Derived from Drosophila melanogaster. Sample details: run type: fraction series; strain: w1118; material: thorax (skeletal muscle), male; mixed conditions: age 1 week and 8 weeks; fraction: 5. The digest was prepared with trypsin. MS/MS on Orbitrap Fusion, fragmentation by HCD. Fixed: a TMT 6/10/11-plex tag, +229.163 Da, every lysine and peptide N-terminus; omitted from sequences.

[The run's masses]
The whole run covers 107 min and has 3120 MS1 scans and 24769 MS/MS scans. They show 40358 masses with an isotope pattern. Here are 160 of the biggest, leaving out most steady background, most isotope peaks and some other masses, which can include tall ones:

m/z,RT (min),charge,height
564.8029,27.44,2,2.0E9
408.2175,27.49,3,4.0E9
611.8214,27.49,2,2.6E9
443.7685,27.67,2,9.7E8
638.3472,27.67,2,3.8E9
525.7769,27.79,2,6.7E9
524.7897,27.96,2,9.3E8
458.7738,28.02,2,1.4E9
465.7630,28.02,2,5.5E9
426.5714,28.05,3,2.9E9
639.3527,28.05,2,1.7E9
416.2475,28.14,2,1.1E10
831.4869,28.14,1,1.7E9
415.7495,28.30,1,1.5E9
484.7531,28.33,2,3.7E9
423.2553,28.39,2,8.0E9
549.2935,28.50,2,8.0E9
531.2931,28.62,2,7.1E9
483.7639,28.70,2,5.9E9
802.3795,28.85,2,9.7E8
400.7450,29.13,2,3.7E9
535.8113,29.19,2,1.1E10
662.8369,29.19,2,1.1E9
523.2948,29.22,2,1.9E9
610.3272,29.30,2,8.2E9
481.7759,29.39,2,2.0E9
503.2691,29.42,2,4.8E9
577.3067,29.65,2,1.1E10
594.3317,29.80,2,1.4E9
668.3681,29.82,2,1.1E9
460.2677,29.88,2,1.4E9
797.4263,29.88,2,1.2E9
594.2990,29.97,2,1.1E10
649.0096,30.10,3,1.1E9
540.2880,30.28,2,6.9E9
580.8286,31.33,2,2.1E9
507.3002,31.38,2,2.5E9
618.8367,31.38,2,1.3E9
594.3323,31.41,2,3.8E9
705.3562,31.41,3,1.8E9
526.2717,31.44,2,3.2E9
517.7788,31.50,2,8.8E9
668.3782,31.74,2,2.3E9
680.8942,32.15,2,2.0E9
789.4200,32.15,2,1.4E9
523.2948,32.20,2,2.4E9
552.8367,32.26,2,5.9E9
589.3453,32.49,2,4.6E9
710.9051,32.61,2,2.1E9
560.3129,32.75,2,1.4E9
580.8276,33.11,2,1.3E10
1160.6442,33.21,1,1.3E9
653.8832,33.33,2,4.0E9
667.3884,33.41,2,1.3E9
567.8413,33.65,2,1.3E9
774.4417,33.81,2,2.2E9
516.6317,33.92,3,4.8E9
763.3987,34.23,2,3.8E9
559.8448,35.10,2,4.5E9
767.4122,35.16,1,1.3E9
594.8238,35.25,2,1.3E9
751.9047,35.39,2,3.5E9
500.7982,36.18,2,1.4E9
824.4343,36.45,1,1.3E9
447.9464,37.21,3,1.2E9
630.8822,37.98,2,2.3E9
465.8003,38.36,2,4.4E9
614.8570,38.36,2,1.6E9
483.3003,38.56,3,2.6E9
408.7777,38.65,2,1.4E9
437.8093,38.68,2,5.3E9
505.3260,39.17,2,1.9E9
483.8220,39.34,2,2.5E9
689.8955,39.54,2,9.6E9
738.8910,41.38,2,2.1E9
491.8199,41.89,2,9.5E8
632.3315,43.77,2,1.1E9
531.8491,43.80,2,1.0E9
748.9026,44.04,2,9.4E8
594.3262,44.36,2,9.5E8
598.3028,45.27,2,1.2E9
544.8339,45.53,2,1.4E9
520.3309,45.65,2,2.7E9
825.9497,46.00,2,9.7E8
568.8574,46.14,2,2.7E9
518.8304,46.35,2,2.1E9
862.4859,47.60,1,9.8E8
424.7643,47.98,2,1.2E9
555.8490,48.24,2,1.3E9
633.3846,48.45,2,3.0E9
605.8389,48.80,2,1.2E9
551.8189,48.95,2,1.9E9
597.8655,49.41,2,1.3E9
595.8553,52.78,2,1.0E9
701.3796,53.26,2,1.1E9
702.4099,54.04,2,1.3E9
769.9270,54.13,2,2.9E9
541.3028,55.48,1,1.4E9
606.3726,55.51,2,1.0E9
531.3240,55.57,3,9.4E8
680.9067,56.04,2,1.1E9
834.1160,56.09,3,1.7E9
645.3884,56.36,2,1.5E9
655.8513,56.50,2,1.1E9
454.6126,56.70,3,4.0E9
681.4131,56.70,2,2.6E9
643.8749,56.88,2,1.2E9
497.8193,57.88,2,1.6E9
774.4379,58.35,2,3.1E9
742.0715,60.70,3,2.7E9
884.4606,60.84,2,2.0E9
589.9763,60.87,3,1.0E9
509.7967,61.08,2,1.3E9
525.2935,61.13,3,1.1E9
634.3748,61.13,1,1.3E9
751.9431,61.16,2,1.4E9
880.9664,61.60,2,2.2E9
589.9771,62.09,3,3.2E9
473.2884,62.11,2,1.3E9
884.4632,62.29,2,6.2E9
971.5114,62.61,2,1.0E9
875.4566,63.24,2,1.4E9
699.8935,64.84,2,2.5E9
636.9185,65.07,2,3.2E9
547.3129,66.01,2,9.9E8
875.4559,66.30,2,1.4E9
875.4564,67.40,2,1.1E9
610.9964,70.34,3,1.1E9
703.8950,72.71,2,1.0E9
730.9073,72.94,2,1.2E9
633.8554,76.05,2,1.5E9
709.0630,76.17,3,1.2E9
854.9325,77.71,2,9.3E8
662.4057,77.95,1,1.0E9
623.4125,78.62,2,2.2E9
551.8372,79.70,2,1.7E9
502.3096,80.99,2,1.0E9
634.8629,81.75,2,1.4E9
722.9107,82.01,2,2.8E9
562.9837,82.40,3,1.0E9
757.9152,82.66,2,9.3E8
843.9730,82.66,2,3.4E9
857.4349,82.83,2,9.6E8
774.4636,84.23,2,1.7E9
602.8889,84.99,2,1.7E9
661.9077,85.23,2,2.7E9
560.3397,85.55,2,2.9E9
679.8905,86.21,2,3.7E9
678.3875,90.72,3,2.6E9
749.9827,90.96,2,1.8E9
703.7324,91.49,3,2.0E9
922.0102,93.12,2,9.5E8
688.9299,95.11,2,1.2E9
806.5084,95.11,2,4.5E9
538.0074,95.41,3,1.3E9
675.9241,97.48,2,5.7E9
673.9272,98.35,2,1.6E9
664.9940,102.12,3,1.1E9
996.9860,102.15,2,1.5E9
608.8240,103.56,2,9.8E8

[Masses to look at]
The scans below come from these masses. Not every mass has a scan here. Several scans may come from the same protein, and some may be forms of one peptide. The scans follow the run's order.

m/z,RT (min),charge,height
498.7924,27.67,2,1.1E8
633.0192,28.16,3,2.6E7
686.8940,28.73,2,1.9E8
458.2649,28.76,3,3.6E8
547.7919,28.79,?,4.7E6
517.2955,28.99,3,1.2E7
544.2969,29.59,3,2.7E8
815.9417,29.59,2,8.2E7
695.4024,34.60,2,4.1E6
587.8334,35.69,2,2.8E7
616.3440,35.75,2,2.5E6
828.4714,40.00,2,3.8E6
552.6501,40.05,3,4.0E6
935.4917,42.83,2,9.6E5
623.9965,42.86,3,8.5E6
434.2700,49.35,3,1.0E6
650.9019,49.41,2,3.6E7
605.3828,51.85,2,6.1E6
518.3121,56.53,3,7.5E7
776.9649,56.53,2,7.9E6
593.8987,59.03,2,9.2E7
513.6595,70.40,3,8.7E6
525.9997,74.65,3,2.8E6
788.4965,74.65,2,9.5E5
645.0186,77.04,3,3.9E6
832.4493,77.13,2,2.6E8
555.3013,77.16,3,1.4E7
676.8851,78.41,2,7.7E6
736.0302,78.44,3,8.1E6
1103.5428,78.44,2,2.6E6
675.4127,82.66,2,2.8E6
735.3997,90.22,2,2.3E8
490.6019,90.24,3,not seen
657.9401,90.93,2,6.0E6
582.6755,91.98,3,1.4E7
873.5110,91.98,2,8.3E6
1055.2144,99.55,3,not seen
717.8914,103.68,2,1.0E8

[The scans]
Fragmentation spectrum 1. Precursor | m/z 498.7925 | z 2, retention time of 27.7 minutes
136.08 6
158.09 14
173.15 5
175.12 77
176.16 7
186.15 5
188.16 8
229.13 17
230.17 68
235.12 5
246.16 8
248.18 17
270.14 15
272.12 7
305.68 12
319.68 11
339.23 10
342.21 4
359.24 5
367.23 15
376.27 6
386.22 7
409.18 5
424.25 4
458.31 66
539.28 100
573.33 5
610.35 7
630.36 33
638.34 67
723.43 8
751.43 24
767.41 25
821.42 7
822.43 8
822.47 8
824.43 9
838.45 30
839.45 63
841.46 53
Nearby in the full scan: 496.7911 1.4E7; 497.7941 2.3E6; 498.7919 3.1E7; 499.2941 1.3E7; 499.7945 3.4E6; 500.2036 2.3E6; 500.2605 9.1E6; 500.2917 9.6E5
Proposed peptide: HGDVIAR (confidence 99%)
From: Spectrin alpha chain (alpha-Spec, P13395)
Fragment annotation: 158.09 y(1)-NH3; 175.12 y(1); 229.13 y(2)-NH3; 230.17 cleaved tag; 246.16 y(2); 272.12 internal GDV; 319.68 b(4)^2; 339.23 a(1); 342.21 y(3)-NH3; 359.24 y(3); 367.23 b(1); 424.25 b(2); 458.31 y(4); 539.28 b(3); 573.33 y(5); 610.35 a(4); 630.36 y(6); 638.34 b(4); 723.43 a(5); 751.43 b(5); 822.47 b(6)

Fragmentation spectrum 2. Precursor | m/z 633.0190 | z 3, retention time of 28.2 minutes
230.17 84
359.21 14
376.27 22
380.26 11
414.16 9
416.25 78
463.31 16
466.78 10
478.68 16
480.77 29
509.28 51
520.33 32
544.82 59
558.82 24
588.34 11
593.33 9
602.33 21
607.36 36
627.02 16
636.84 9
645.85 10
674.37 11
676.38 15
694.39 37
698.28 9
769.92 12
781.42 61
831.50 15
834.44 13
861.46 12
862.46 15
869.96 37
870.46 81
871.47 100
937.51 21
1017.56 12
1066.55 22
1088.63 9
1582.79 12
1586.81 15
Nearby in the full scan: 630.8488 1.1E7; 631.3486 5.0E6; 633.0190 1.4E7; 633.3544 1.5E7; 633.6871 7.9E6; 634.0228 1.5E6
Proposed peptide: EKDEGVSSSGSK (confidence 99%)
From: Signal peptide peptidase (spp, A7KX19)
Fragment annotation: 230.17 cleaved tag; 359.21 b(1); 376.27 y(1); 416.25 b(3)^2; 463.31 y(2); 480.77 b(4)^2; 509.28 b(5)^2; 520.33 y(3); 558.82 b(6)^2; 593.33 b(7)-H2O^2; 602.33 b(7)^2; 607.36 y(4); 627.02 prec-H2O^3; 636.84 b(8)-H2O^2; 645.85 b(8)^2; 676.38 y(5)-H2O; 694.39 y(5); 769.92 y(11)^2; 781.42 y(6); 831.50 b(3); 937.51 y(8); 1017.56 b(5); 1066.55 y(9)

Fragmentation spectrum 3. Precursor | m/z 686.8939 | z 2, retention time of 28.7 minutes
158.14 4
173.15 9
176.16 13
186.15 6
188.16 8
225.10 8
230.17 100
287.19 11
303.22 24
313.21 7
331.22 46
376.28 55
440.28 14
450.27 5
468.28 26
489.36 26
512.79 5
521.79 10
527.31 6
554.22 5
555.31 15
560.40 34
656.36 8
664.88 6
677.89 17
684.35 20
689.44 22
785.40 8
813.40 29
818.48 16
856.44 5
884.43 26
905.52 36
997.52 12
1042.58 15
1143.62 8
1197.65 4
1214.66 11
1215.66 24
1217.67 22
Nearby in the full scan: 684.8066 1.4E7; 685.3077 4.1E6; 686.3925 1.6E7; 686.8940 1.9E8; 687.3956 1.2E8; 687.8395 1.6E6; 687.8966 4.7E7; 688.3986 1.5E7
Proposed peptide: THSEEALK (confidence 99%)
From: Laminin subunit beta-1 (LanB1, P11046)
Fragment annotation: 225.10 internal HS; 230.17 cleaved tag; 303.22 a(1); 331.22 b(1); 376.28 y(1); 440.28 a(2); 450.27 b(2)-H2O; 468.28 b(2); 489.36 y(2); 512.79 y(7)-H2O^2; 521.79 y(7)^2; 527.31 a(3); 555.31 b(3); 560.40 y(3); 656.36 a(4); 677.89 prec-H2O^2; 684.35 b(4); 689.44 y(4); 785.40 a(5); 813.40 b(5); 818.48 y(5); 856.44 a(6); 884.43 b(6); 905.52 y(6); 997.52 b(7); 1042.58 y(7)

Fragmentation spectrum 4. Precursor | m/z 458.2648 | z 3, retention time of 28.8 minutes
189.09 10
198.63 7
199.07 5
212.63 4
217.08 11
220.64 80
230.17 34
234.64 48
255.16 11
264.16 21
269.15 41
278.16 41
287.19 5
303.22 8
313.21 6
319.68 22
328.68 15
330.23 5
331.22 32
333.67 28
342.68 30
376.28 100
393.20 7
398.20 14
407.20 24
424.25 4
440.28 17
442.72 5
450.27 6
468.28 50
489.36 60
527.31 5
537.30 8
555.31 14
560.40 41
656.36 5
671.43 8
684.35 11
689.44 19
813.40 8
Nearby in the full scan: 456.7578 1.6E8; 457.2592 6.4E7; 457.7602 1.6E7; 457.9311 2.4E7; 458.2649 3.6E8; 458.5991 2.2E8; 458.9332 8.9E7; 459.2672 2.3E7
Same neutral mass as scan 3, in a different charge state and at about the same time. Recurring here: that scan's b(2), b(3), b(4), b(5), y(1), y(2), y(3) and y(4).
Proposed peptide: THSEEALK (confidence 99%)
From: Laminin subunit beta-1 (LanB1, P11046)
Fragment annotation: 189.09 internal SE-CO; 199.07 internal SE-H2O; 217.08 internal SE; 230.17 cleaved tag; 234.64 b(2)^2; 269.15 b(3)-H2O^2; 278.16 b(3)^2; 303.22 a(1); 331.22 b(1); 333.67 b(4)-H2O^2; 342.68 b(4)^2; 376.28 y(1); 398.20 b(5)-H2O^2; 407.20 b(5)^2; 440.28 a(2); 442.72 b(6)^2; 450.27 b(2)-H2O; 468.28 b(2); 489.36 y(2); 527.31 a(3); 537.30 b(3)-H2O; 555.31 b(3); 560.40 y(3); 656.36 a(4); 671.43 y(4)-H2O; 684.35 b(4); 689.44 y(4); 813.40 b(5)

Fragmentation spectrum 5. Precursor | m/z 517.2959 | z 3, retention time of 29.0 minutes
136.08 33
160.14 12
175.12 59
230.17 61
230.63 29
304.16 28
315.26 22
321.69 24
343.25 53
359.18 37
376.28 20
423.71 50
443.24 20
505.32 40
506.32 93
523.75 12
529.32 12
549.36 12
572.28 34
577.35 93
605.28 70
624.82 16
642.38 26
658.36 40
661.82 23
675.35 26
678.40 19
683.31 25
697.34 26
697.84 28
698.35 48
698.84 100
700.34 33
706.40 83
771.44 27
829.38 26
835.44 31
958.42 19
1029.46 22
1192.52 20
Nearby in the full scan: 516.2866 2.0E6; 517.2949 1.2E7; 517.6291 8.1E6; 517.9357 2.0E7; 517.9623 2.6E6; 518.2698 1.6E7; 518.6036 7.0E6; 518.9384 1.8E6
Proposed peptide: VAEELHHEK (confidence 90%)
From: Liprin-alpha, isoform E (Liprin-alpha, M9PCD4)
Fragment annotation: 230.17 cleaved tag; 321.69 y(3)^2; 376.28 y(1); 505.32 y(2); 529.32 b(3); 642.38 y(3); 658.36 b(4); 771.44 b(5)

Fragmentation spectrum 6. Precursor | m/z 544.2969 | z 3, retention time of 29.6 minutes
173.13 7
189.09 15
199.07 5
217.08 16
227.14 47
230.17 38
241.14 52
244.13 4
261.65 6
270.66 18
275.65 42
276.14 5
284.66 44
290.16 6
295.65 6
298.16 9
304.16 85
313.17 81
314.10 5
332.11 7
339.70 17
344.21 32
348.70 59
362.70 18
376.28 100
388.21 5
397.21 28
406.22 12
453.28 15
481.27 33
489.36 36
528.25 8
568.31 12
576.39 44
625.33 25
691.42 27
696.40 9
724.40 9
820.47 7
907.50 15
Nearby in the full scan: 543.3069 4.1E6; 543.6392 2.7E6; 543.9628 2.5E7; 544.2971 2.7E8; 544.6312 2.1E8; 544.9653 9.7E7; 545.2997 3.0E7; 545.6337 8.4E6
Proposed peptide: NHSGVSEDSLK (confidence 99%)
From: Spectrin alpha chain (alpha-Spec, P13395)
Fragment annotation: 189.09 internal SE-CO; 199.07 internal SE-H2O; 217.08 internal SE; 230.17 cleaved tag; 241.14 b(2)^2; 244.13 internal SGV; 275.65 b(3)-H2O^2; 276.14 b(3)-NH3^2; 284.66 b(3)^2; 304.16 b(4)-H2O^2; 313.17 b(4)^2; 314.10 internal SED-H2O; 332.11 internal SED; 344.21 b(1); 362.70 b(5)^2; 376.28 y(1); 397.21 b(6)-H2O^2; 406.22 b(6)^2; 453.28 a(2); 481.27 b(2); 489.36 y(2); 528.25 b(8)^2; 568.31 b(3); 576.39 y(3); 625.33 b(4); 691.42 y(4); 696.40 a(5); 724.40 b(5); 820.47 y(5); 907.50 y(6)

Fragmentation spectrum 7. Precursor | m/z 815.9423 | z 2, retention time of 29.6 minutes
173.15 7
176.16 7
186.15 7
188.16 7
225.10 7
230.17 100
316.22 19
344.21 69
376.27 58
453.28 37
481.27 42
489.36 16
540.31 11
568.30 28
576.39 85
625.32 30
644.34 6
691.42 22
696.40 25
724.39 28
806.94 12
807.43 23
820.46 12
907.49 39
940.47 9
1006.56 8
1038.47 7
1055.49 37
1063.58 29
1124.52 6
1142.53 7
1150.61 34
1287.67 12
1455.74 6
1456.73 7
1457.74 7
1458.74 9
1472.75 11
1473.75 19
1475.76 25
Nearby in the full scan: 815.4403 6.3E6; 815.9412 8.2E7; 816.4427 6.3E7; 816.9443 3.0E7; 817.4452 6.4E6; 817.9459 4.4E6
The same neutral mass as scan 6, in a different charge state and at about the same time. Shared peaks include that scan's b(4), b(5), y(1), y(2), y(3), y(4), y(5) and y(6).
Proposed peptide: NHSGVSEDSLK (confidence 99%)
From: Spectrin alpha chain (alpha-Spec, P13395)
Fragment annotation: 225.10 internal HS; 230.17 cleaved tag; 316.22 a(1); 344.21 b(1); 376.27 y(1); 453.28 a(2); 481.27 b(2); 489.36 y(2); 540.31 a(3); 568.30 b(3); 576.39 y(3); 625.32 b(4); 644.34 y(10)^2; 691.42 y(4); 696.40 a(5); 724.39 b(5); 806.94 prec-H2O^2; 807.43 prec-NH3^2; 820.46 y(5); 907.49 y(6); 940.47 b(7); 1006.56 y(7); 1038.47 b(8)-NH3; 1055.49 b(8); 1063.58 y(8); 1124.52 b(9)-H2O; 1142.53 b(9); 1150.61 y(9); 1287.67 y(10)

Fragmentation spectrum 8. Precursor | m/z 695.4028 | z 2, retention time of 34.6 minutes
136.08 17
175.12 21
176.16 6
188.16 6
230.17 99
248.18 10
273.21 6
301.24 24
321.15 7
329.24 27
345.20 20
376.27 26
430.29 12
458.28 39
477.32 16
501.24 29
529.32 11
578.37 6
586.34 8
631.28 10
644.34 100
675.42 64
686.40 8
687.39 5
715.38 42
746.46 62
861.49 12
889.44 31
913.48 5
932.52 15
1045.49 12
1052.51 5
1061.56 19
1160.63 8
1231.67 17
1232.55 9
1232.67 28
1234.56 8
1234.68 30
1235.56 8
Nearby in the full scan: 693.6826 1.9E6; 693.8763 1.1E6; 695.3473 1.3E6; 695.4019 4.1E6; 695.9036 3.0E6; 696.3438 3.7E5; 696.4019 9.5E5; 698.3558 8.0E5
Proposed peptide: VEADAPTTK (confidence 99%)
From: Phospholipid-transporting ATPase (CG18419, Q7KTG6)
Fragment annotation: 230.17 cleaved tag; 301.24 a(1); 329.24 b(1); 376.27 y(1); 430.29 a(2); 458.28 b(2); 477.32 y(2); 529.32 b(3); 578.37 y(3); 644.34 b(4); 675.42 y(4); 686.40 prec-H2O^2; 687.39 a(5); 715.38 b(5); 746.46 y(5); 861.49 y(6); 913.48 b(7); 932.52 y(7); 1061.56 y(8)

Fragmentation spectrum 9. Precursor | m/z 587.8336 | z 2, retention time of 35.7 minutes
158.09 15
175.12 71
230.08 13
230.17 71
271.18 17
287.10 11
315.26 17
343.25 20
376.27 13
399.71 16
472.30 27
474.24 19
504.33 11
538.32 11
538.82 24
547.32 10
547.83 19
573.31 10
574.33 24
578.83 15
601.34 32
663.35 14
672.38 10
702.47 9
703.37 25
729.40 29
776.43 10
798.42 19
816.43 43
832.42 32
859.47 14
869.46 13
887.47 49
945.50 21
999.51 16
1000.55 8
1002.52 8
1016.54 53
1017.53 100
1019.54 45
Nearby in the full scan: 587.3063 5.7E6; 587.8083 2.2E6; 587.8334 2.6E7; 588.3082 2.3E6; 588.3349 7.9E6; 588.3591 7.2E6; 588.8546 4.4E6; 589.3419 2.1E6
Proposed peptide: LEEQSALR (confidence 99%)
From: Beta hydroxy acid dehydrogenase 2 (Had2, Q5U1B0)
Fragment annotation: 158.09 y(1)-NH3; 175.12 y(1); 230.17 cleaved tag; 271.18 y(2)-NH3; 315.26 a(1); 343.25 b(1); 472.30 b(2); 574.33 y(5); 578.83 prec-H2O^2; 601.34 b(3); 703.37 y(6); 729.40 b(4); 798.42 b(5)-H2O; 816.43 b(5); 832.42 y(7); 859.47 a(6); 869.46 b(6)-H2O; 887.47 b(6); 1000.55 b(7)
Likely interfering peptide: EDVVAGK/2 at m/z 588.36, with 376.27 y(1); 474.24 b(2); 504.33 y(3); 573.31 b(3); 672.38 b(4); 702.47 y(5)

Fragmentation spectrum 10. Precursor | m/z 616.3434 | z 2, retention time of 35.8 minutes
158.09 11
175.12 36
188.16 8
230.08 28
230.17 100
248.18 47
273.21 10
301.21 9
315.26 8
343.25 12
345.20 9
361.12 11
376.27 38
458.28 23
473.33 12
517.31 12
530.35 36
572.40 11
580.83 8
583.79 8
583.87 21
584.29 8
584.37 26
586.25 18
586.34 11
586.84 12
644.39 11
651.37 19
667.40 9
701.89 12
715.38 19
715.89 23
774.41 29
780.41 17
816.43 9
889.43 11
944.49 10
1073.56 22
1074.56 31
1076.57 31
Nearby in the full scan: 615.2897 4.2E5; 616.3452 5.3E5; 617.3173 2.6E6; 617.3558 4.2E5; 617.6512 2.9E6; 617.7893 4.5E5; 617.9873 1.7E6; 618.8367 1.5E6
Proposed peptide: LDQETQLR (confidence 99%)
From: RE63495p (CG13366-RB, C7LA68)
Fragment annotation: 158.09 y(1)-NH3; 175.12 y(1); 230.17 cleaved tag; 315.26 a(1); 343.25 b(1); 458.28 b(2); 517.31 y(4); 586.34 b(3); 715.38 b(4); 774.41 y(6); 816.43 b(5); 889.43 y(7); 944.49 b(6)

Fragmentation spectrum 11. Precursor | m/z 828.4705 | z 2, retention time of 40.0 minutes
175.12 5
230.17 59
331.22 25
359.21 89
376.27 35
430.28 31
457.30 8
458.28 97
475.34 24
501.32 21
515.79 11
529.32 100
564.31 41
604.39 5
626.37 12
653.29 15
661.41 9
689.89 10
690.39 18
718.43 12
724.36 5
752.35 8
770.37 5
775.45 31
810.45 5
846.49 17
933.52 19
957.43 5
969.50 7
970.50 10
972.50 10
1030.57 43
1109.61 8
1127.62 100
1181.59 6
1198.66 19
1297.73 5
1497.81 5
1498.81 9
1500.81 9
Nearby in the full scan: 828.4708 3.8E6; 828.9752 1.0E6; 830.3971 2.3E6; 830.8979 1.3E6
Proposed peptide: EVAPPSAGGGEVK (confidence 99%)
From: Inositol 1,4,5-trisphosphate receptor (Itpr, P29993)
Fragment annotation: 230.17 cleaved tag; 331.22 a(1); 359.21 b(1); 376.27 y(1); 430.28 a(2); 458.28 b(2); 475.34 y(2); 501.32 a(3); 515.79 y(9)^2; 529.32 b(3); 564.31 y(10)^2; 604.39 y(3); 626.37 b(4); 661.41 y(4); 718.43 y(5); 775.45 y(6); 810.45 b(6); 846.49 y(7); 933.52 y(8); 1030.57 y(9); 1109.61 y(10)-H2O; 1127.62 y(10); 1181.59 b(11); 1198.66 y(11); 1297.73 y(12)

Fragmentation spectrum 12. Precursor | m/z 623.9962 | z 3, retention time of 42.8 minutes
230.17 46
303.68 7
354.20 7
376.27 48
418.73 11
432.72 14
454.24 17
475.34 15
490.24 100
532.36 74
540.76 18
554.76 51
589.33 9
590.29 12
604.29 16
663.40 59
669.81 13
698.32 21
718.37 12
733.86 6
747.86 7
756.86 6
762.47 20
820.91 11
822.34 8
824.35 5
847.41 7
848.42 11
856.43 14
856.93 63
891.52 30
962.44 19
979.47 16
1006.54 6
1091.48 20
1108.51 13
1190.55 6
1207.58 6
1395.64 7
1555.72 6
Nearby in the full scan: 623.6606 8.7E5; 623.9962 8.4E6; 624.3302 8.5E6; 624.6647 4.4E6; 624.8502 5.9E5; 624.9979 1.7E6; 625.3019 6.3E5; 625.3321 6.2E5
Proposed peptide: YGREEDEVMGVK (confidence 99%)
From: Alcohol dehydrogenase (Q29QY4)
Fragment annotation: 230.17 cleaved tag; 303.68 b(3)^2; 376.27 y(1); 432.72 b(5)^2; 475.34 y(2); 490.24 b(6)^2; 532.36 y(3); 554.76 b(7)^2; 589.33 b(3)-NH3; 604.29 b(8)^2; 663.40 y(4); 669.81 b(9)^2; 698.32 b(10)^2; 718.37 b(4)-NH3; 747.86 b(11)^2; 762.47 y(5); 847.41 b(5)-NH3; 891.52 y(6); 962.44 b(6)-NH3; 979.47 b(6); 1006.54 y(7); 1091.48 b(7)-NH3; 1108.51 b(7); 1190.55 b(8)-NH3; 1207.58 b(8); 1395.64 b(10)

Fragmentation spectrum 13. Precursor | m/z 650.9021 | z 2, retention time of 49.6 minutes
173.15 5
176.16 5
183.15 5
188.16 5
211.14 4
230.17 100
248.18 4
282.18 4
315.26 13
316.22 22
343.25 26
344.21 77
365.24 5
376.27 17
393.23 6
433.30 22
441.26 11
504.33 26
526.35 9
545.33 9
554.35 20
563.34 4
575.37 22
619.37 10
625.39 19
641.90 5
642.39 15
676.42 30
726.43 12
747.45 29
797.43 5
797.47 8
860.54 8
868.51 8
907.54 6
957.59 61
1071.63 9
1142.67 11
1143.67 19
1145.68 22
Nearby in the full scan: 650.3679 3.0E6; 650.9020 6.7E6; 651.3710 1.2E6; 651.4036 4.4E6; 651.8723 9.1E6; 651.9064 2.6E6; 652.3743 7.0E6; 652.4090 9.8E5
Proposed peptide: NPLATAAGK (confidence 99%)
From: Probable small nuclear ribonucleoprotein Sm D2 (SmD2, Q9VI10)
Fragment annotation: 183.15 internal PL-CO; 211.14 internal PL; 230.17 cleaved tag; 282.18 internal PLA; 316.22 a(1); 344.21 b(1); 376.27 y(1); 433.30 y(2); 441.26 b(2); 504.33 y(3); 526.35 a(3); 554.35 b(3); 575.37 y(4); 625.39 b(4); 641.90 prec-H2O^2; 642.39 prec-NH3^2; 676.42 y(5); 726.43 b(5); 747.45 y(6); 797.47 b(6); 860.54 y(7); 868.51 b(7); 957.59 y(8)

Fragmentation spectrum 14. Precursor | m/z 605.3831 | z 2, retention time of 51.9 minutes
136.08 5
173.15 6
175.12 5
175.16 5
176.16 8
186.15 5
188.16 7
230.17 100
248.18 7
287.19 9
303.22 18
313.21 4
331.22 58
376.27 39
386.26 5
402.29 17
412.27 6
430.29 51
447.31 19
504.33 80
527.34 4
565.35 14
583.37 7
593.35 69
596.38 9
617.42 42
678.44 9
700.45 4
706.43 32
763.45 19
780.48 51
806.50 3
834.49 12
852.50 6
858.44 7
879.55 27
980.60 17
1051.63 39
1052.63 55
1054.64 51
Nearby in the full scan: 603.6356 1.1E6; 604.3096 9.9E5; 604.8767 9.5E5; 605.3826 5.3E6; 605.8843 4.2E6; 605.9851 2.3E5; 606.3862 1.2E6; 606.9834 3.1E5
Proposed peptide: TVYIGAK (confidence 99%)
From: phosphoinositide 5-phosphatase (Synj, Q5U0V7)
Fragment annotation: 136.08 immonium Y; 230.17 cleaved tag; 303.22 a(1); 331.22 b(1); 376.27 y(1); 402.29 a(2); 412.27 b(2)-H2O; 430.29 b(2); 447.31 y(2); 504.33 y(3); 565.35 a(3); 593.35 b(3); 596.38 prec-H2O^2; 617.42 y(4); 678.44 a(4); 706.43 b(4); 763.45 b(5); 780.48 y(5); 806.50 a(6); 834.49 b(6); 879.55 y(6)

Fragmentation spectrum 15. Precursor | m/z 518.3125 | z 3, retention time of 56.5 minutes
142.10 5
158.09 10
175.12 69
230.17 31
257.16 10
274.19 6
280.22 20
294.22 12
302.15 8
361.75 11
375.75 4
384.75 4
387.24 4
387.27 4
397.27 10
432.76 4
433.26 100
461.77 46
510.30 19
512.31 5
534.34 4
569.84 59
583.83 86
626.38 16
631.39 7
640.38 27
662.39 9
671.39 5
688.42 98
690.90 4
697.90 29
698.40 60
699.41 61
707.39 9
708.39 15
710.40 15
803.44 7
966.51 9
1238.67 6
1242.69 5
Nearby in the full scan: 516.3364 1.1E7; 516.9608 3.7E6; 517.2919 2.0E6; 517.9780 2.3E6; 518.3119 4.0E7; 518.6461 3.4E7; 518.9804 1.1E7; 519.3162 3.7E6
Proposed peptide: KYDGPFIVR (confidence 99%)
From: GEO08248p1 (Orcokinin, Q9W1F8)
Fragment annotation: 158.09 y(1)-NH3; 175.12 y(1); 230.17 cleaved tag; 257.16 y(2)-NH3; 274.19 y(2); 294.22 b(1)^2; 302.15 internal GPF; 375.75 b(2)^2; 387.27 y(3); 433.26 b(3)^2; 461.77 b(4)^2; 510.30 b(5)^2; 512.31 prec-H2O^3; 534.34 y(4); 583.83 b(6)^2; 631.39 y(5); 640.38 b(7)^2; 671.39 y(6)-NH3; 688.42 y(6); 803.44 y(7); 966.51 y(8)

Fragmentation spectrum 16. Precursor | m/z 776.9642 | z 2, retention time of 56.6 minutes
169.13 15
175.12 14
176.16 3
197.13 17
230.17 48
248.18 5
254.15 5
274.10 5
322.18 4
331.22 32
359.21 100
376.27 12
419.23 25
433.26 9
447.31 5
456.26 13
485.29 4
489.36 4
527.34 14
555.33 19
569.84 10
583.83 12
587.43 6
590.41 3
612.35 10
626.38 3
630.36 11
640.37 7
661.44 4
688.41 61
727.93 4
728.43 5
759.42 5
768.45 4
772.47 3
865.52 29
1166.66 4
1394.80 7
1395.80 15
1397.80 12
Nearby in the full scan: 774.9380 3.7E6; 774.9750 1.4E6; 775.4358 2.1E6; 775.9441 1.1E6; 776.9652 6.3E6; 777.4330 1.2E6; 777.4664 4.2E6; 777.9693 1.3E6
Same neutral mass as scan 15, at another charge and at about the same time. The peaks in common include that scan's b(6)^2, b(7)^2, y(1) and y(6).
Proposed peptide: KYDGPFIVR (confidence 99%)
From: GEO08248p1 (Orcokinin, Q9W1F8)
Fragment annotation: 175.12 y(1); 230.17 cleaved tag; 583.83 b(6)^2; 587.43 b(1); 640.37 b(7)^2; 688.41 y(6); 768.45 prec-NH3^2; 865.52 b(3); 1166.66 b(6)

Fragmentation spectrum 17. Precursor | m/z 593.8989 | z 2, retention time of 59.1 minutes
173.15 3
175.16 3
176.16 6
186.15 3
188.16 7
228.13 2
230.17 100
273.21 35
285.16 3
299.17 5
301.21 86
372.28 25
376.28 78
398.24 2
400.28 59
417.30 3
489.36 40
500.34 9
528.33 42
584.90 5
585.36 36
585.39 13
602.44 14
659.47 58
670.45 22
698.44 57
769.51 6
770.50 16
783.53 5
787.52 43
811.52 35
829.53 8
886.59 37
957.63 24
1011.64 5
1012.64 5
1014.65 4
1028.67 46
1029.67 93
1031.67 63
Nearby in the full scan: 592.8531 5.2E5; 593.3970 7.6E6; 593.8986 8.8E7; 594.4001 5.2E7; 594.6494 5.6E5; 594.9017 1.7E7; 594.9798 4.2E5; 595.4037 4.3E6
Proposed peptide: AVQGLIK (confidence 50%); alternatively AVQGLLK (confidence 50%)
From: Spectrin alpha chain (alpha-Spec, P13395) (or a close relative)
Fragment annotation, taking the likeliest candidate: 228.13 internal VQ; 230.17 cleaved tag; 273.21 a(1); 285.16 internal VQG; 299.17 internal QGL; 301.21 b(1); 372.28 a(2); 376.28 y(1); 398.24 internal VQGL; 400.28 b(2); 489.36 y(2); 500.34 a(3); 528.33 b(3); 584.90 prec-H2O^2; 585.36 b(4); 585.39 prec-NH3^2; 602.44 y(3); 659.47 y(4); 670.45 a(5); 698.44 b(5); 770.50 y(5)-NH3; 783.53 a(6); 787.52 y(5); 811.52 b(6); 886.59 y(6)

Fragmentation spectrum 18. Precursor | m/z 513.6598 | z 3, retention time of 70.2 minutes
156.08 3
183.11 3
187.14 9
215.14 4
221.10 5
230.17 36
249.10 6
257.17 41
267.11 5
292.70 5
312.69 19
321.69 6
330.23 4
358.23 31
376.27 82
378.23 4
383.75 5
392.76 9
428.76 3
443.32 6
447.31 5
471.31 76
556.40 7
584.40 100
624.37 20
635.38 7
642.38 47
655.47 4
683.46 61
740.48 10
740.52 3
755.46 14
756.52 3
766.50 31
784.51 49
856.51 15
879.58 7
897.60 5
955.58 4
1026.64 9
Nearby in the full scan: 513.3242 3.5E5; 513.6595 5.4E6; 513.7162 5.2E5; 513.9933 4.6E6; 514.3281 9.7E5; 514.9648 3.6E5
Proposed peptide: QLLVTIEHK (confidence 99%)
From: Caprin homolog (Capr, Q9I7D3)
Fragment annotation: 187.14 internal TI-CO; 215.14 internal TI; 230.17 cleaved tag; 249.10 internal EH-H2O; 257.17 y(2)^2; 267.11 internal EH; 312.69 y(3)-H2O^2; 321.69 y(3)^2; 330.23 a(1); 358.23 b(1); 376.27 y(1); 378.23 y(4)^2; 428.76 y(5)^2; 443.32 a(2); 471.31 b(2); 556.40 a(3); 584.40 b(3); 624.37 y(3)-H2O; 642.38 y(3); 655.47 a(4); 683.46 b(4); 755.46 y(4); 756.52 a(5); 766.50 b(5)-H2O; 784.51 b(5); 856.51 y(5); 879.58 b(6)-H2O; 897.60 b(6); 955.58 y(6); 1026.64 b(7)

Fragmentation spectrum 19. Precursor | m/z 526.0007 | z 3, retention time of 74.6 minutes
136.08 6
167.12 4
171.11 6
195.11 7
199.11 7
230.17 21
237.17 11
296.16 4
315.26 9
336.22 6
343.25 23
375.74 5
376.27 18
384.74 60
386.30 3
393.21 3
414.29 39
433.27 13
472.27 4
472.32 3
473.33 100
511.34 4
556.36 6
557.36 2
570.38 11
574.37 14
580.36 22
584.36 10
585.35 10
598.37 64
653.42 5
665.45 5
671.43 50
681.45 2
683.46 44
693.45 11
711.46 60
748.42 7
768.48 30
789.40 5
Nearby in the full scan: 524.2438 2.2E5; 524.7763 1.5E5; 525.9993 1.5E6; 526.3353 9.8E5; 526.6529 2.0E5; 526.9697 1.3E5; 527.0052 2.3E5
Proposed peptide: IAPSLPPPTPK (confidence 99%)
From: Calpain-B (CalpB, Q9VT65)
Fragment annotation: 167.12 internal PP-CO; 171.11 internal PT-CO; 195.11 internal PP; 199.11 internal PT; 230.17 cleaved tag; 237.17 y(2)^2; 296.16 internal PPT; 315.26 a(1); 336.22 y(4)^2; 343.25 b(1); 375.74 y(5)-H2O^2; 376.27 y(1); 384.74 y(5)^2; 386.30 a(2); 393.21 internal PPPT; 414.29 b(2); 433.27 y(6)^2; 473.33 y(2); 511.34 b(3); 556.36 y(3)-H2O; 570.38 a(4); 574.37 y(3); 580.36 b(4)-H2O; 598.37 b(4); 653.42 y(4)-H2O; 671.43 y(4); 683.46 a(5); 693.45 b(5)-H2O; 711.46 b(5); 768.48 y(5)

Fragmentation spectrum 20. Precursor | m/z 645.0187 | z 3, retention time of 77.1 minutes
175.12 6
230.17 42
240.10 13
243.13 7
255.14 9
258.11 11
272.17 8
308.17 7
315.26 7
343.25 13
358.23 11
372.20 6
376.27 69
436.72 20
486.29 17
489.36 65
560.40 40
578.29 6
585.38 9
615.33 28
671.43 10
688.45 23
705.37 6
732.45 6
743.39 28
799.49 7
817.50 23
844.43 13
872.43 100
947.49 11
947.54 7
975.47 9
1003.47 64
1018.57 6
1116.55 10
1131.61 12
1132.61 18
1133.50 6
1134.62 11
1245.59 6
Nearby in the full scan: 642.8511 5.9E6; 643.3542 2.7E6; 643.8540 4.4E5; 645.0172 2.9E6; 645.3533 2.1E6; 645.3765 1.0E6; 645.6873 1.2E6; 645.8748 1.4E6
Proposed peptide: QQEQEMIEQALK (confidence 99%)
From: LD31969p (anon-EST:fe1H12, Q7K4M9)
Fragment annotation: 230.17 cleaved tag; 240.10 internal QE-H2O; 243.13 internal IE; 258.11 internal QE; 358.23 b(1); 376.27 y(1); 486.29 b(2); 489.36 y(2); 560.40 y(3); 615.33 b(3); 671.43 y(4)-NH3; 688.45 y(4); 743.39 b(4); 799.49 y(5)-H2O; 817.50 y(5); 844.43 a(5); 872.43 b(5); 975.47 a(6); 1003.47 b(6); 1116.55 b(7); 1245.59 b(8)
Likely interfering peptide: LLEFTNAPR/2 at m/z 645.37, with 175.12 y(1); 272.17 y(2); 585.38 b(3); 705.37 y(6); 732.45 b(4); 947.49 y(8); 947.54 b(6); 1018.57 b(7)

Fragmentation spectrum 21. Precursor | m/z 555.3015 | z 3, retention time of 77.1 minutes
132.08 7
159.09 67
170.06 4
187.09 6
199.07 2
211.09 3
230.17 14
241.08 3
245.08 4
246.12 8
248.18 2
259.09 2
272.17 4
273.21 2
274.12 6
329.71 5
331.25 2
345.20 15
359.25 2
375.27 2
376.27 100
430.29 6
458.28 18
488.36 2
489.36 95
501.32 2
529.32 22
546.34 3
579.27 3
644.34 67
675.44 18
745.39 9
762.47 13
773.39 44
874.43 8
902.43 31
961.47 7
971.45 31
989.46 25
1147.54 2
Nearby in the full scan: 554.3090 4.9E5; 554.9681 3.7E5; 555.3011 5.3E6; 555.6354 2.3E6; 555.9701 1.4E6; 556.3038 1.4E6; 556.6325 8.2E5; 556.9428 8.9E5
Proposed peptide: DIADEESWIK (confidence 99%)
From: Spectrin alpha chain (alpha-Spec, P13395)
Fragment annotation: 159.09 immonium W; 230.17 cleaved tag; 241.08 internal EE-H2O; 245.08 internal DE; 246.12 internal SW-CO; 259.09 internal EE; 274.12 internal SW; 329.71 y(3)-NH3^2; 345.20 b(1); 359.25 y(1)-NH3; 376.27 y(1); 430.29 a(2); 458.28 b(2); 489.36 y(2); 501.32 a(3); 529.32 b(3); 644.34 b(4); 675.44 y(3); 745.39 a(5); 762.47 y(4); 773.39 b(5); 874.43 a(6); 902.43 b(6); 961.47 a(7); 971.45 b(7)-H2O; 989.46 b(7)

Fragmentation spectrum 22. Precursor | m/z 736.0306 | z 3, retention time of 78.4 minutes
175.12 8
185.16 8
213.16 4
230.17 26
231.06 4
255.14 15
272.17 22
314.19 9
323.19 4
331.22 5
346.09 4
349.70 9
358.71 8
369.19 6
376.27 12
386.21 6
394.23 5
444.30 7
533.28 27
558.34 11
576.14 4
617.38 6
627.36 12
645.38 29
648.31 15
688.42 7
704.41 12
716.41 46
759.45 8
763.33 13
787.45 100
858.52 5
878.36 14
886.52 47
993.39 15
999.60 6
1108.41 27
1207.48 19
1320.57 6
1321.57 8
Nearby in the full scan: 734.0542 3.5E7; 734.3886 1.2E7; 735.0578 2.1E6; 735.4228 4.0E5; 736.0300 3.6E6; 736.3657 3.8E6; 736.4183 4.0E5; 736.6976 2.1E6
Proposed peptide: TLNSAAVIVDDDDDFNPR (confidence 99%)
From: Liquid facets-Related, isoform D (lqfR, Q8IN05)
Fragment annotation: 175.12 y(1); 185.16 internal VI-CO; 213.16 internal VI; 230.17 cleaved tag; 231.06 internal DD; 255.14 y(2)-NH3; 272.17 y(2); 331.22 b(1); 346.09 internal DDD; 369.19 y(3)-NH3; 386.21 y(3); 444.30 b(2); 533.28 y(4); 558.34 b(3); 617.38 a(4); 627.36 b(4)-H2O; 645.38 b(4); 648.31 y(5); 688.42 a(5); 716.41 b(5); 759.45 a(6); 763.33 y(6); 787.45 b(6); 858.52 a(7); 878.36 y(7); 886.52 b(7); 993.39 y(8); 999.60 b(8); 1108.41 y(9); 1207.48 y(10); 1320.57 y(11); 1321.57 y(11) M+1

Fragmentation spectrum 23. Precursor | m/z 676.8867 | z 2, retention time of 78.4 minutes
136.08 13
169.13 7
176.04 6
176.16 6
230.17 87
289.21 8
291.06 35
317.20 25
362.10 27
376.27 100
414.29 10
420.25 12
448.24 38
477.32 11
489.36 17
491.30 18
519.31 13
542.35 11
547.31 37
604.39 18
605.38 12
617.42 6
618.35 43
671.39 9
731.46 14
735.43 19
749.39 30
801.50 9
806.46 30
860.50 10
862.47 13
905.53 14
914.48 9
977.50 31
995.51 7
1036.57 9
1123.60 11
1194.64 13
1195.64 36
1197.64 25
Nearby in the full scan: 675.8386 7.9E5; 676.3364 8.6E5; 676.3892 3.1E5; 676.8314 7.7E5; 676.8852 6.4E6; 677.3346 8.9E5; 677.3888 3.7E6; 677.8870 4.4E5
Proposed peptide: SMVAMLDK (confidence 99%)
From: Calpain-B (CalpB, Q9VT65)
Fragment annotation: 230.17 cleaved tag; 289.21 a(1); 317.20 b(1); 376.27 y(1); 420.25 a(2); 448.24 b(2); 491.30 y(2); 519.31 a(3); 547.31 b(3); 604.39 y(3); 618.35 b(4); 735.43 y(4); 749.39 b(5); 806.46 y(5); 862.47 b(6); 905.53 y(6); 977.50 b(7); 1036.57 y(7)

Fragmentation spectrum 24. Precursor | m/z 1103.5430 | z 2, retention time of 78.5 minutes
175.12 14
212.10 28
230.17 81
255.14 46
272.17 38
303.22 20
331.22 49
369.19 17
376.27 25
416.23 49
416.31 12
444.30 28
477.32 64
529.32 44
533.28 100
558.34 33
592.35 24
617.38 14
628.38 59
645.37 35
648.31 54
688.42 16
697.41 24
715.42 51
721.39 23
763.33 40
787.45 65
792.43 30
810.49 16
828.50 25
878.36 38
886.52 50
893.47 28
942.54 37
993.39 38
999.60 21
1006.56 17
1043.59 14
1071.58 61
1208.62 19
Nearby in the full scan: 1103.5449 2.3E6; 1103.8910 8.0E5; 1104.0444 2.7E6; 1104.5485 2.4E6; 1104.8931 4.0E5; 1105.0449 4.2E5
Same neutral mass as scan 22, at another charge and at about the same time. Shared peaks include scan 22's b(8), y(1), y(2), y(4), y(5), y(6), y(7) and y(8).
Proposed peptide: TLNSAAVIVDDDDDFNPR (confidence 99%)
From: Liquid facets-Related, isoform D (lqfR, Q8IN05)
Fragment annotation: 175.12 y(1); 212.10 internal NP; 230.17 cleaved tag; 255.14 y(2)-NH3; 272.17 y(2); 303.22 a(1); 331.22 b(1); 369.19 y(3)-NH3; 416.31 a(2); 444.30 b(2); 533.28 y(4); 558.34 b(3); 617.38 a(4); 645.37 b(4); 648.31 y(5); 763.33 y(6); 787.45 b(6); 878.36 y(7); 886.52 b(7); 993.39 y(8); 999.60 b(8)

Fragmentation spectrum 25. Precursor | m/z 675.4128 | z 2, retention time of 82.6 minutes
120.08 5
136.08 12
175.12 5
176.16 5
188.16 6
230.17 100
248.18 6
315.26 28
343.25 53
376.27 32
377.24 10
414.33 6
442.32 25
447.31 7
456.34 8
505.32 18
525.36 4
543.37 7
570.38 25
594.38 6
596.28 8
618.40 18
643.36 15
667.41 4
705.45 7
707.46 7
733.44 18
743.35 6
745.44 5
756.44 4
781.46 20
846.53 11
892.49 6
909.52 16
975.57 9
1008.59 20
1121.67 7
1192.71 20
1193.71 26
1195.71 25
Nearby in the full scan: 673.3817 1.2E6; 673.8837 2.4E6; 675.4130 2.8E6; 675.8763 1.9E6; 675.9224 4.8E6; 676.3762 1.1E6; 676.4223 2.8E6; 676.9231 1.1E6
Proposed peptide: LGQDLFAK (confidence 99%)
From: Protein Shroom (Shrm, A1Z9P3)
Fragment annotation: 120.08 immonium F; 230.17 cleaved tag; 315.26 a(1); 343.25 b(1); 376.27 y(1); 447.31 y(2); 594.38 y(3); 643.36 b(4); 707.46 y(4); 756.44 b(5)
Likely interfering peptide: LVQYLEK/2 at m/z 675.92, with 442.32 b(2); 505.32 y(2); 570.38 b(3); 618.40 y(3); 733.44 b(4); 781.46 y(4); 846.53 b(5); 909.52 y(5); 975.57 b(6); 1008.59 y(6)

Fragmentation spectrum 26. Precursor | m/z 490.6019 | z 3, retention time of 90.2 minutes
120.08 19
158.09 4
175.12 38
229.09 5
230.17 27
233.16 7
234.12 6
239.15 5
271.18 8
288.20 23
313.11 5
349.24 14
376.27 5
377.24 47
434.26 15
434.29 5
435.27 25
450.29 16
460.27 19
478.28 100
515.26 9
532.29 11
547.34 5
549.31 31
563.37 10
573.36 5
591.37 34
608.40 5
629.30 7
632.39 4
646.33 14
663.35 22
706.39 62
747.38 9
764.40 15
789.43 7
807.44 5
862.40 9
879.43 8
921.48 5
Proposed peptide: FTLDTNNFIR (confidence 99%)
From: Acireductone dioxygenase (Adi1, Q6AWN0)
Fragment annotation: 120.08 immonium F; 158.09 y(1)-NH3; 175.12 y(1); 229.09 internal NN; 230.17 cleaved tag; 271.18 y(2)-NH3; 288.20 y(2); 349.24 a(1); 377.24 b(1); 435.27 y(3); 450.29 a(2); 460.27 b(2)-H2O; 478.28 b(2); 532.29 y(4)-NH3; 549.31 y(4); 563.37 a(3); 573.36 b(3)-H2O; 591.37 b(3); 646.33 y(5)-NH3; 663.35 y(5); 706.39 b(4); 747.38 y(6)-NH3; 764.40 y(6); 789.43 b(5)-H2O; 807.44 b(5); 862.40 y(7)-NH3; 879.43 y(7); 921.48 b(6)

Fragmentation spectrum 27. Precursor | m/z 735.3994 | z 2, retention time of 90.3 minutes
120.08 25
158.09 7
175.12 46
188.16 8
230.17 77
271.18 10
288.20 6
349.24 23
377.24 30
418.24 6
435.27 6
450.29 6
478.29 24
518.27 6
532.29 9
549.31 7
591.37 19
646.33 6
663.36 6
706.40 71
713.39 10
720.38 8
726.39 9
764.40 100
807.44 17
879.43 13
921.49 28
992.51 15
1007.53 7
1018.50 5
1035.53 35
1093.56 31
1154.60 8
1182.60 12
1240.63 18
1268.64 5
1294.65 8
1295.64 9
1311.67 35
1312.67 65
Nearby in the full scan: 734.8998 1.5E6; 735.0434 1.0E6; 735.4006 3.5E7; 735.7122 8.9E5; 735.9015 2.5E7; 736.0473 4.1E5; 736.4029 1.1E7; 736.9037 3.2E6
The same neutral mass as scan 26, in a different charge state and at about the same time. Recurring here: that scan's b(6), y(1), y(2), y(3), y(4), y(5), y(6) and y(7).
Proposed peptide: FTLDTNNFIR (confidence 99%)
From: Acireductone dioxygenase (Adi1, Q6AWN0)
Fragment annotation: 120.08 immonium F; 158.09 y(1)-NH3; 175.12 y(1); 230.17 cleaved tag; 271.18 y(2)-NH3; 288.20 y(2); 349.24 a(1); 377.24 b(1); 418.24 y(3)-NH3; 435.27 y(3); 450.29 a(2); 478.29 b(2); 532.29 y(4)-NH3; 549.31 y(4); 591.37 b(3); 646.33 y(5)-NH3; 663.36 y(5); 706.40 b(4); 726.39 prec-H2O^2; 764.40 y(6); 807.44 b(5); 879.43 y(7); 921.49 b(6); 992.51 y(8); 1007.53 a(7); 1018.50 b(7)-NH3; 1035.53 b(7); 1093.56 y(9); 1154.60 a(8); 1182.60 b(8)

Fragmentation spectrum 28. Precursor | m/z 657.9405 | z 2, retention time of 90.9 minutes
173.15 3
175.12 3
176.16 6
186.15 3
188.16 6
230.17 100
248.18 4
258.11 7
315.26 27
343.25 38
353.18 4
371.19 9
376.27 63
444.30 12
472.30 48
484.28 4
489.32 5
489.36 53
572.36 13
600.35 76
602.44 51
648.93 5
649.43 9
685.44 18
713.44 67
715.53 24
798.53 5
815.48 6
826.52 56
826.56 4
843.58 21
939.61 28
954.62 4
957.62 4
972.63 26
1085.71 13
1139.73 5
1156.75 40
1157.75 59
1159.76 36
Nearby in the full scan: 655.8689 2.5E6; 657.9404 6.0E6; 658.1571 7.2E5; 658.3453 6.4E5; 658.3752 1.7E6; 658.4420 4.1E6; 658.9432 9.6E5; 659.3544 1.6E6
Proposed peptide: LEQLILK (confidence 50%); alternatively LEQIIIK (confidence 50%)
From: Vacuolar protein sorting-associated protein 8 homolog (Vps8, Q9VRX2)
Fragment annotation, taking the likeliest candidate: 230.17 cleaved tag; 258.11 internal EQ; 315.26 a(1); 343.25 b(1); 353.18 internal EQL-H2O; 371.19 internal EQL; 376.27 y(1); 444.30 a(2); 472.30 b(2); 484.28 internal EQLI; 489.36 y(2); 572.36 a(3); 600.35 b(3); 602.44 y(3); 648.93 prec-H2O^2; 649.43 prec-NH3^2; 685.44 a(4); 713.44 b(4); 715.53 y(4); 798.53 a(5); 826.52 b(5); 826.56 y(5)-NH3; 843.58 y(5); 939.61 b(6); 954.62 y(6)-H2O; 972.63 y(6)

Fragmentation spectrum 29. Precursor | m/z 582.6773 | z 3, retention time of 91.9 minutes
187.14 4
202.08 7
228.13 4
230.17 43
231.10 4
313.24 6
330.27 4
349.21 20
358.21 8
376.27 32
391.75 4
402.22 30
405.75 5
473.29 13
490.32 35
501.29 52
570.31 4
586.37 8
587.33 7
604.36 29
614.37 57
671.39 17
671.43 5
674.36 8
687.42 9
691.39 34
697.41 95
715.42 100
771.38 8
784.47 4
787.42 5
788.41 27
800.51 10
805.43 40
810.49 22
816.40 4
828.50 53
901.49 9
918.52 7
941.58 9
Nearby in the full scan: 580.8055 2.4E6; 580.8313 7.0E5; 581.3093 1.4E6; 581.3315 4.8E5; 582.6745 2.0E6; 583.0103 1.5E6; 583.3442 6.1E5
Proposed peptide: GDVLTLLNSNNK (confidence 99%)
From: Spectrin alpha chain (alpha-Spec, P13395)
Fragment annotation: 202.08 internal NS; 228.13 internal LN; 230.17 cleaved tag; 376.27 y(1); 402.22 b(2); 473.29 a(3); 490.32 y(2); 501.29 b(3); 586.37 a(4); 587.33 y(3)-NH3; 604.36 y(3); 614.37 b(4); 674.36 y(4)-NH3; 687.42 a(5); 691.39 y(4); 697.41 b(5)-H2O; 715.42 b(5); 787.42 y(5)-H2O; 788.41 y(5)-NH3; 800.51 a(6); 805.43 y(5); 810.49 b(6)-H2O; 828.50 b(6); 901.49 y(6)-NH3; 918.52 y(6); 941.58 b(7)

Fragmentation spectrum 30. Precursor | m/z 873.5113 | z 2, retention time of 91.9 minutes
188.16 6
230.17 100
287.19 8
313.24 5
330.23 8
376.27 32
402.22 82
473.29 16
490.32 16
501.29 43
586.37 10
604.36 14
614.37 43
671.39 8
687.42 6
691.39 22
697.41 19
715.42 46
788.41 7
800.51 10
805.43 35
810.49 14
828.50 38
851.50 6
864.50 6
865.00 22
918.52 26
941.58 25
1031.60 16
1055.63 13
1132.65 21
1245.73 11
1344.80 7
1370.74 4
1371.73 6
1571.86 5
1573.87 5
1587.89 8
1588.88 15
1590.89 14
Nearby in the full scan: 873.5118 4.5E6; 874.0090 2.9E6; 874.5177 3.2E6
The same neutral mass as scan 29, at another charge and at about the same time. Shared peaks include that scan's b(6), b(7), y(1), y(2), y(3), y(4), y(5) and y(6).
Proposed peptide: GDVLTLLNSNNK (confidence 99%)
From: Spectrin alpha chain (alpha-Spec, P13395)
Fragment annotation: 230.17 cleaved tag; 287.19 b(1); 376.27 y(1); 402.22 b(2); 473.29 a(3); 490.32 y(2); 501.29 b(3); 586.37 a(4); 604.36 y(3); 614.37 b(4); 687.42 a(5); 691.39 y(4); 697.41 b(5)-H2O; 715.42 b(5); 788.41 y(5)-NH3; 800.51 a(6); 805.43 y(5); 810.49 b(6)-H2O; 828.50 b(6); 864.50 prec-H2O^2; 865.00 prec-NH3^2; 918.52 y(6); 941.58 b(7); 1031.60 y(7); 1055.63 b(8); 1132.65 y(8); 1245.73 y(9); 1344.80 y(10); 1370.74 b(11)

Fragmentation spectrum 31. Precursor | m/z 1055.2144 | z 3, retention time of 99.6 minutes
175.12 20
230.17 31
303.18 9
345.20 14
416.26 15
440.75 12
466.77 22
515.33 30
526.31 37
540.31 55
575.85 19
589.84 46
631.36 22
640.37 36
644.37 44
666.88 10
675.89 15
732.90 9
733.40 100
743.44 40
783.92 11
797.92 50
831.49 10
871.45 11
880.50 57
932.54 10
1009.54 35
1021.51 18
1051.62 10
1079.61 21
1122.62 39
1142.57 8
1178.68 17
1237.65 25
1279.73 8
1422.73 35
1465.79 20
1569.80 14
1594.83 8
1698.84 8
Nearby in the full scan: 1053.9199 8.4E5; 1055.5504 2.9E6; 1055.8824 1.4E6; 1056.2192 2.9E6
Proposed peptide: DKETFVTADEFGQDLEHVEVLQR (confidence 99%)
From: Spectrin alpha chain (alpha-Spec, P13395)
Fragment annotation: 175.12 y(1); 230.17 cleaved tag; 303.18 y(2); 345.20 b(1); 416.26 y(3); 440.75 y(7)^2; 466.77 b(4)^2; 515.33 y(4); 540.31 b(5)^2; 589.84 b(6)^2; 631.36 b(7)-H2O^2; 640.37 b(7)^2; 644.37 y(5); 666.88 b(8)-H2O^2; 675.89 b(8)^2; 733.40 b(9)^2; 743.44 y(6); 797.92 b(10)^2; 831.49 b(3); 871.45 b(11)^2; 880.50 y(7); 932.54 b(4); 1009.54 y(8); 1021.51 b(14)^2; 1051.62 a(5); 1079.61 b(5); 1122.62 y(9); 1142.57 b(16)^2; 1178.68 b(6); 1237.65 y(10); 1279.73 b(7); 1422.73 y(12); 1465.79 b(9); 1569.80 y(13); 1594.83 b(10); 1698.84 y(14)

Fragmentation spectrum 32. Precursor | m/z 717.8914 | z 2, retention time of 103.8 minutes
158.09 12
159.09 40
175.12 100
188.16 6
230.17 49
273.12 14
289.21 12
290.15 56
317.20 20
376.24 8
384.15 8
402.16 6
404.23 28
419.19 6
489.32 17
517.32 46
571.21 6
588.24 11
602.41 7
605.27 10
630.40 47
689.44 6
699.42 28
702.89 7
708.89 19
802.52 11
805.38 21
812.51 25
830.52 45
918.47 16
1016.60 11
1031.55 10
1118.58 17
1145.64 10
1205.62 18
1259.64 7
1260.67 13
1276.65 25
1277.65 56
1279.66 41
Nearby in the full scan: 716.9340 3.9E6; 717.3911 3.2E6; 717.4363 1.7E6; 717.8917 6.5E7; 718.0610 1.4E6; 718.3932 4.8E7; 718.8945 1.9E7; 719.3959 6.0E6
Proposed peptide: SSLLSLWEDR (confidence 99%)
From: Spectrin alpha chain (alpha-Spec, P13395)
Fragment annotation: 158.09 y(1)-NH3; 159.09 immonium W; 175.12 y(1); 230.17 cleaved tag; 273.12 y(2)-NH3; 289.21 a(1); 290.15 y(2); 317.20 b(1); 376.24 a(2); 402.16 y(3)-NH3; 404.23 b(2); 419.19 y(3); 489.32 a(3); 517.32 b(3); 588.24 y(4)-NH3; 602.41 a(4); 605.27 y(4); 630.40 b(4); 699.42 b(5)-H2O; 708.89 prec-H2O^2; 802.52 a(6); 805.38 y(6); 812.51 b(6)-H2O; 830.52 b(6); 918.47 y(7); 1016.60 b(7); 1031.55 y(8); 1118.58 y(9); 1145.64 b(8); 1260.67 b(9)

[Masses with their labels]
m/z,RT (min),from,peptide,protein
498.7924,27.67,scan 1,HGDVIAR,alpha-Spec
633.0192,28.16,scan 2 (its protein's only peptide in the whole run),EKDEGVSSSGSK,spp (rests on one peptide)
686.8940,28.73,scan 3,THSEEALK,LanB1
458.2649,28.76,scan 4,THSEEALK,LanB1
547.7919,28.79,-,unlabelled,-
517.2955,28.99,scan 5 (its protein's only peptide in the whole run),VAEELHHEK,Liprin-alpha (rests on one peptide)
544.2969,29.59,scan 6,NHSGVSEDSLK,alpha-Spec
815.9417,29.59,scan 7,NHSGVSEDSLK,alpha-Spec
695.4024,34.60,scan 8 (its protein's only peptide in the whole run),VEADAPTTK,Phospholipid-transporting ATPase (Q7KTG6) (rests on one peptide)
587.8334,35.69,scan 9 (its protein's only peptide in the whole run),LEEQSALR,Had2 (rests on one peptide)
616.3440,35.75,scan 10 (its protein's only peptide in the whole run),LDQETQLR,RE63495p (C7LA68) (rests on one peptide)
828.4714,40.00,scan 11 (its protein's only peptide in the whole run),EVAPPSAGGGEVK,Itpr (rests on one peptide)
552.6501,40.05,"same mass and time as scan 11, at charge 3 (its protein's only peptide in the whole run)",EVAPPSAGGGEVK,Itpr (rests on one peptide)
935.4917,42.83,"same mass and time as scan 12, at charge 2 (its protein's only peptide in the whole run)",YGREEDEVMGVK,Alcohol dehydrogenase (Q29QY4) (rests on one peptide)
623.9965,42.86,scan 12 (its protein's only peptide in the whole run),YGREEDEVMGVK,Alcohol dehydrogenase (Q29QY4) (rests on one peptide)
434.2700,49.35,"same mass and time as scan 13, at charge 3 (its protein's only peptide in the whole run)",NPLATAAGK,SmD2 (rests on one peptide)
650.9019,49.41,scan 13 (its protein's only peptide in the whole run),NPLATAAGK,SmD2 (rests on one peptide)
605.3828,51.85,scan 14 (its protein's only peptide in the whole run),TVYIGAK,Synj (rests on one peptide)
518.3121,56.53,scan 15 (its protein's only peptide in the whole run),KYDGPFIVR,Orcokinin (rests on one peptide)
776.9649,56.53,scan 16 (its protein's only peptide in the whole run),KYDGPFIVR,Orcokinin (rests on one peptide)
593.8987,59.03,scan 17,AVQGLIK (I or L uncertain),alpha-Spec (or a close relative)
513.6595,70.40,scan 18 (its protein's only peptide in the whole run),QLLVTIEHK,Capr (rests on one peptide)
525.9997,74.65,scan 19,IAPSLPPPTPK,CalpB
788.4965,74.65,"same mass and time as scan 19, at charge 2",IAPSLPPPTPK,CalpB
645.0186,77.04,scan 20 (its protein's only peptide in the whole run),QQEQEMIEQALK,anon-EST:fe1H12 (rests on one peptide)
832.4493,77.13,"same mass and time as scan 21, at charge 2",DIADEESWIK,alpha-Spec
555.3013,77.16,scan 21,DIADEESWIK,alpha-Spec
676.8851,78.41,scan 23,SMVAMLDK,CalpB
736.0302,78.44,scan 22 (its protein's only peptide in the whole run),TLNSAAVIVDDDDDFNPR,lqfR (rests on one peptide)
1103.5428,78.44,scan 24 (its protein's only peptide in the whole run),TLNSAAVIVDDDDDFNPR,lqfR (rests on one peptide)
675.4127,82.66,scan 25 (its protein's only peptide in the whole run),LGQDLFAK,Shrm (rests on one peptide)
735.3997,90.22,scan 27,FTLDTNNFIR,Adi1
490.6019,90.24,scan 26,FTLDTNNFIR,Adi1
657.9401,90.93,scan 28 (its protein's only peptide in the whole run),LEQLILK (I or L uncertain),Vps8 (rests on one peptide)
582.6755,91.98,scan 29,GDVLTLLNSNNK,alpha-Spec
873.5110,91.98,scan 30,GDVLTLLNSNNK,alpha-Spec
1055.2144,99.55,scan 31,DKETFVTADEFGQDLEHVEVLQR,alpha-Spec
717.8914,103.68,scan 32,SSLLSLWEDR,alpha-Spec

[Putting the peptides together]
- Scans 1, 6, 7, 17, 21, 29, 30, 31 and 32: 7 peptides of Spectrin alpha chain (alpha-Spec, P13395). These scans cover residues 170-192, 453-462, 994-1005, 1720-1729, 1852-1858, 2006-2012 and 2258-2268 of its 2415 residues. 1 of the peptides could also come from a close relative.
- Scans 19 and 23: 2 peptides of Calpain-B (CalpB, Q9VT65). These scans cover residues 739-749 and 803-810 of its 925 residues.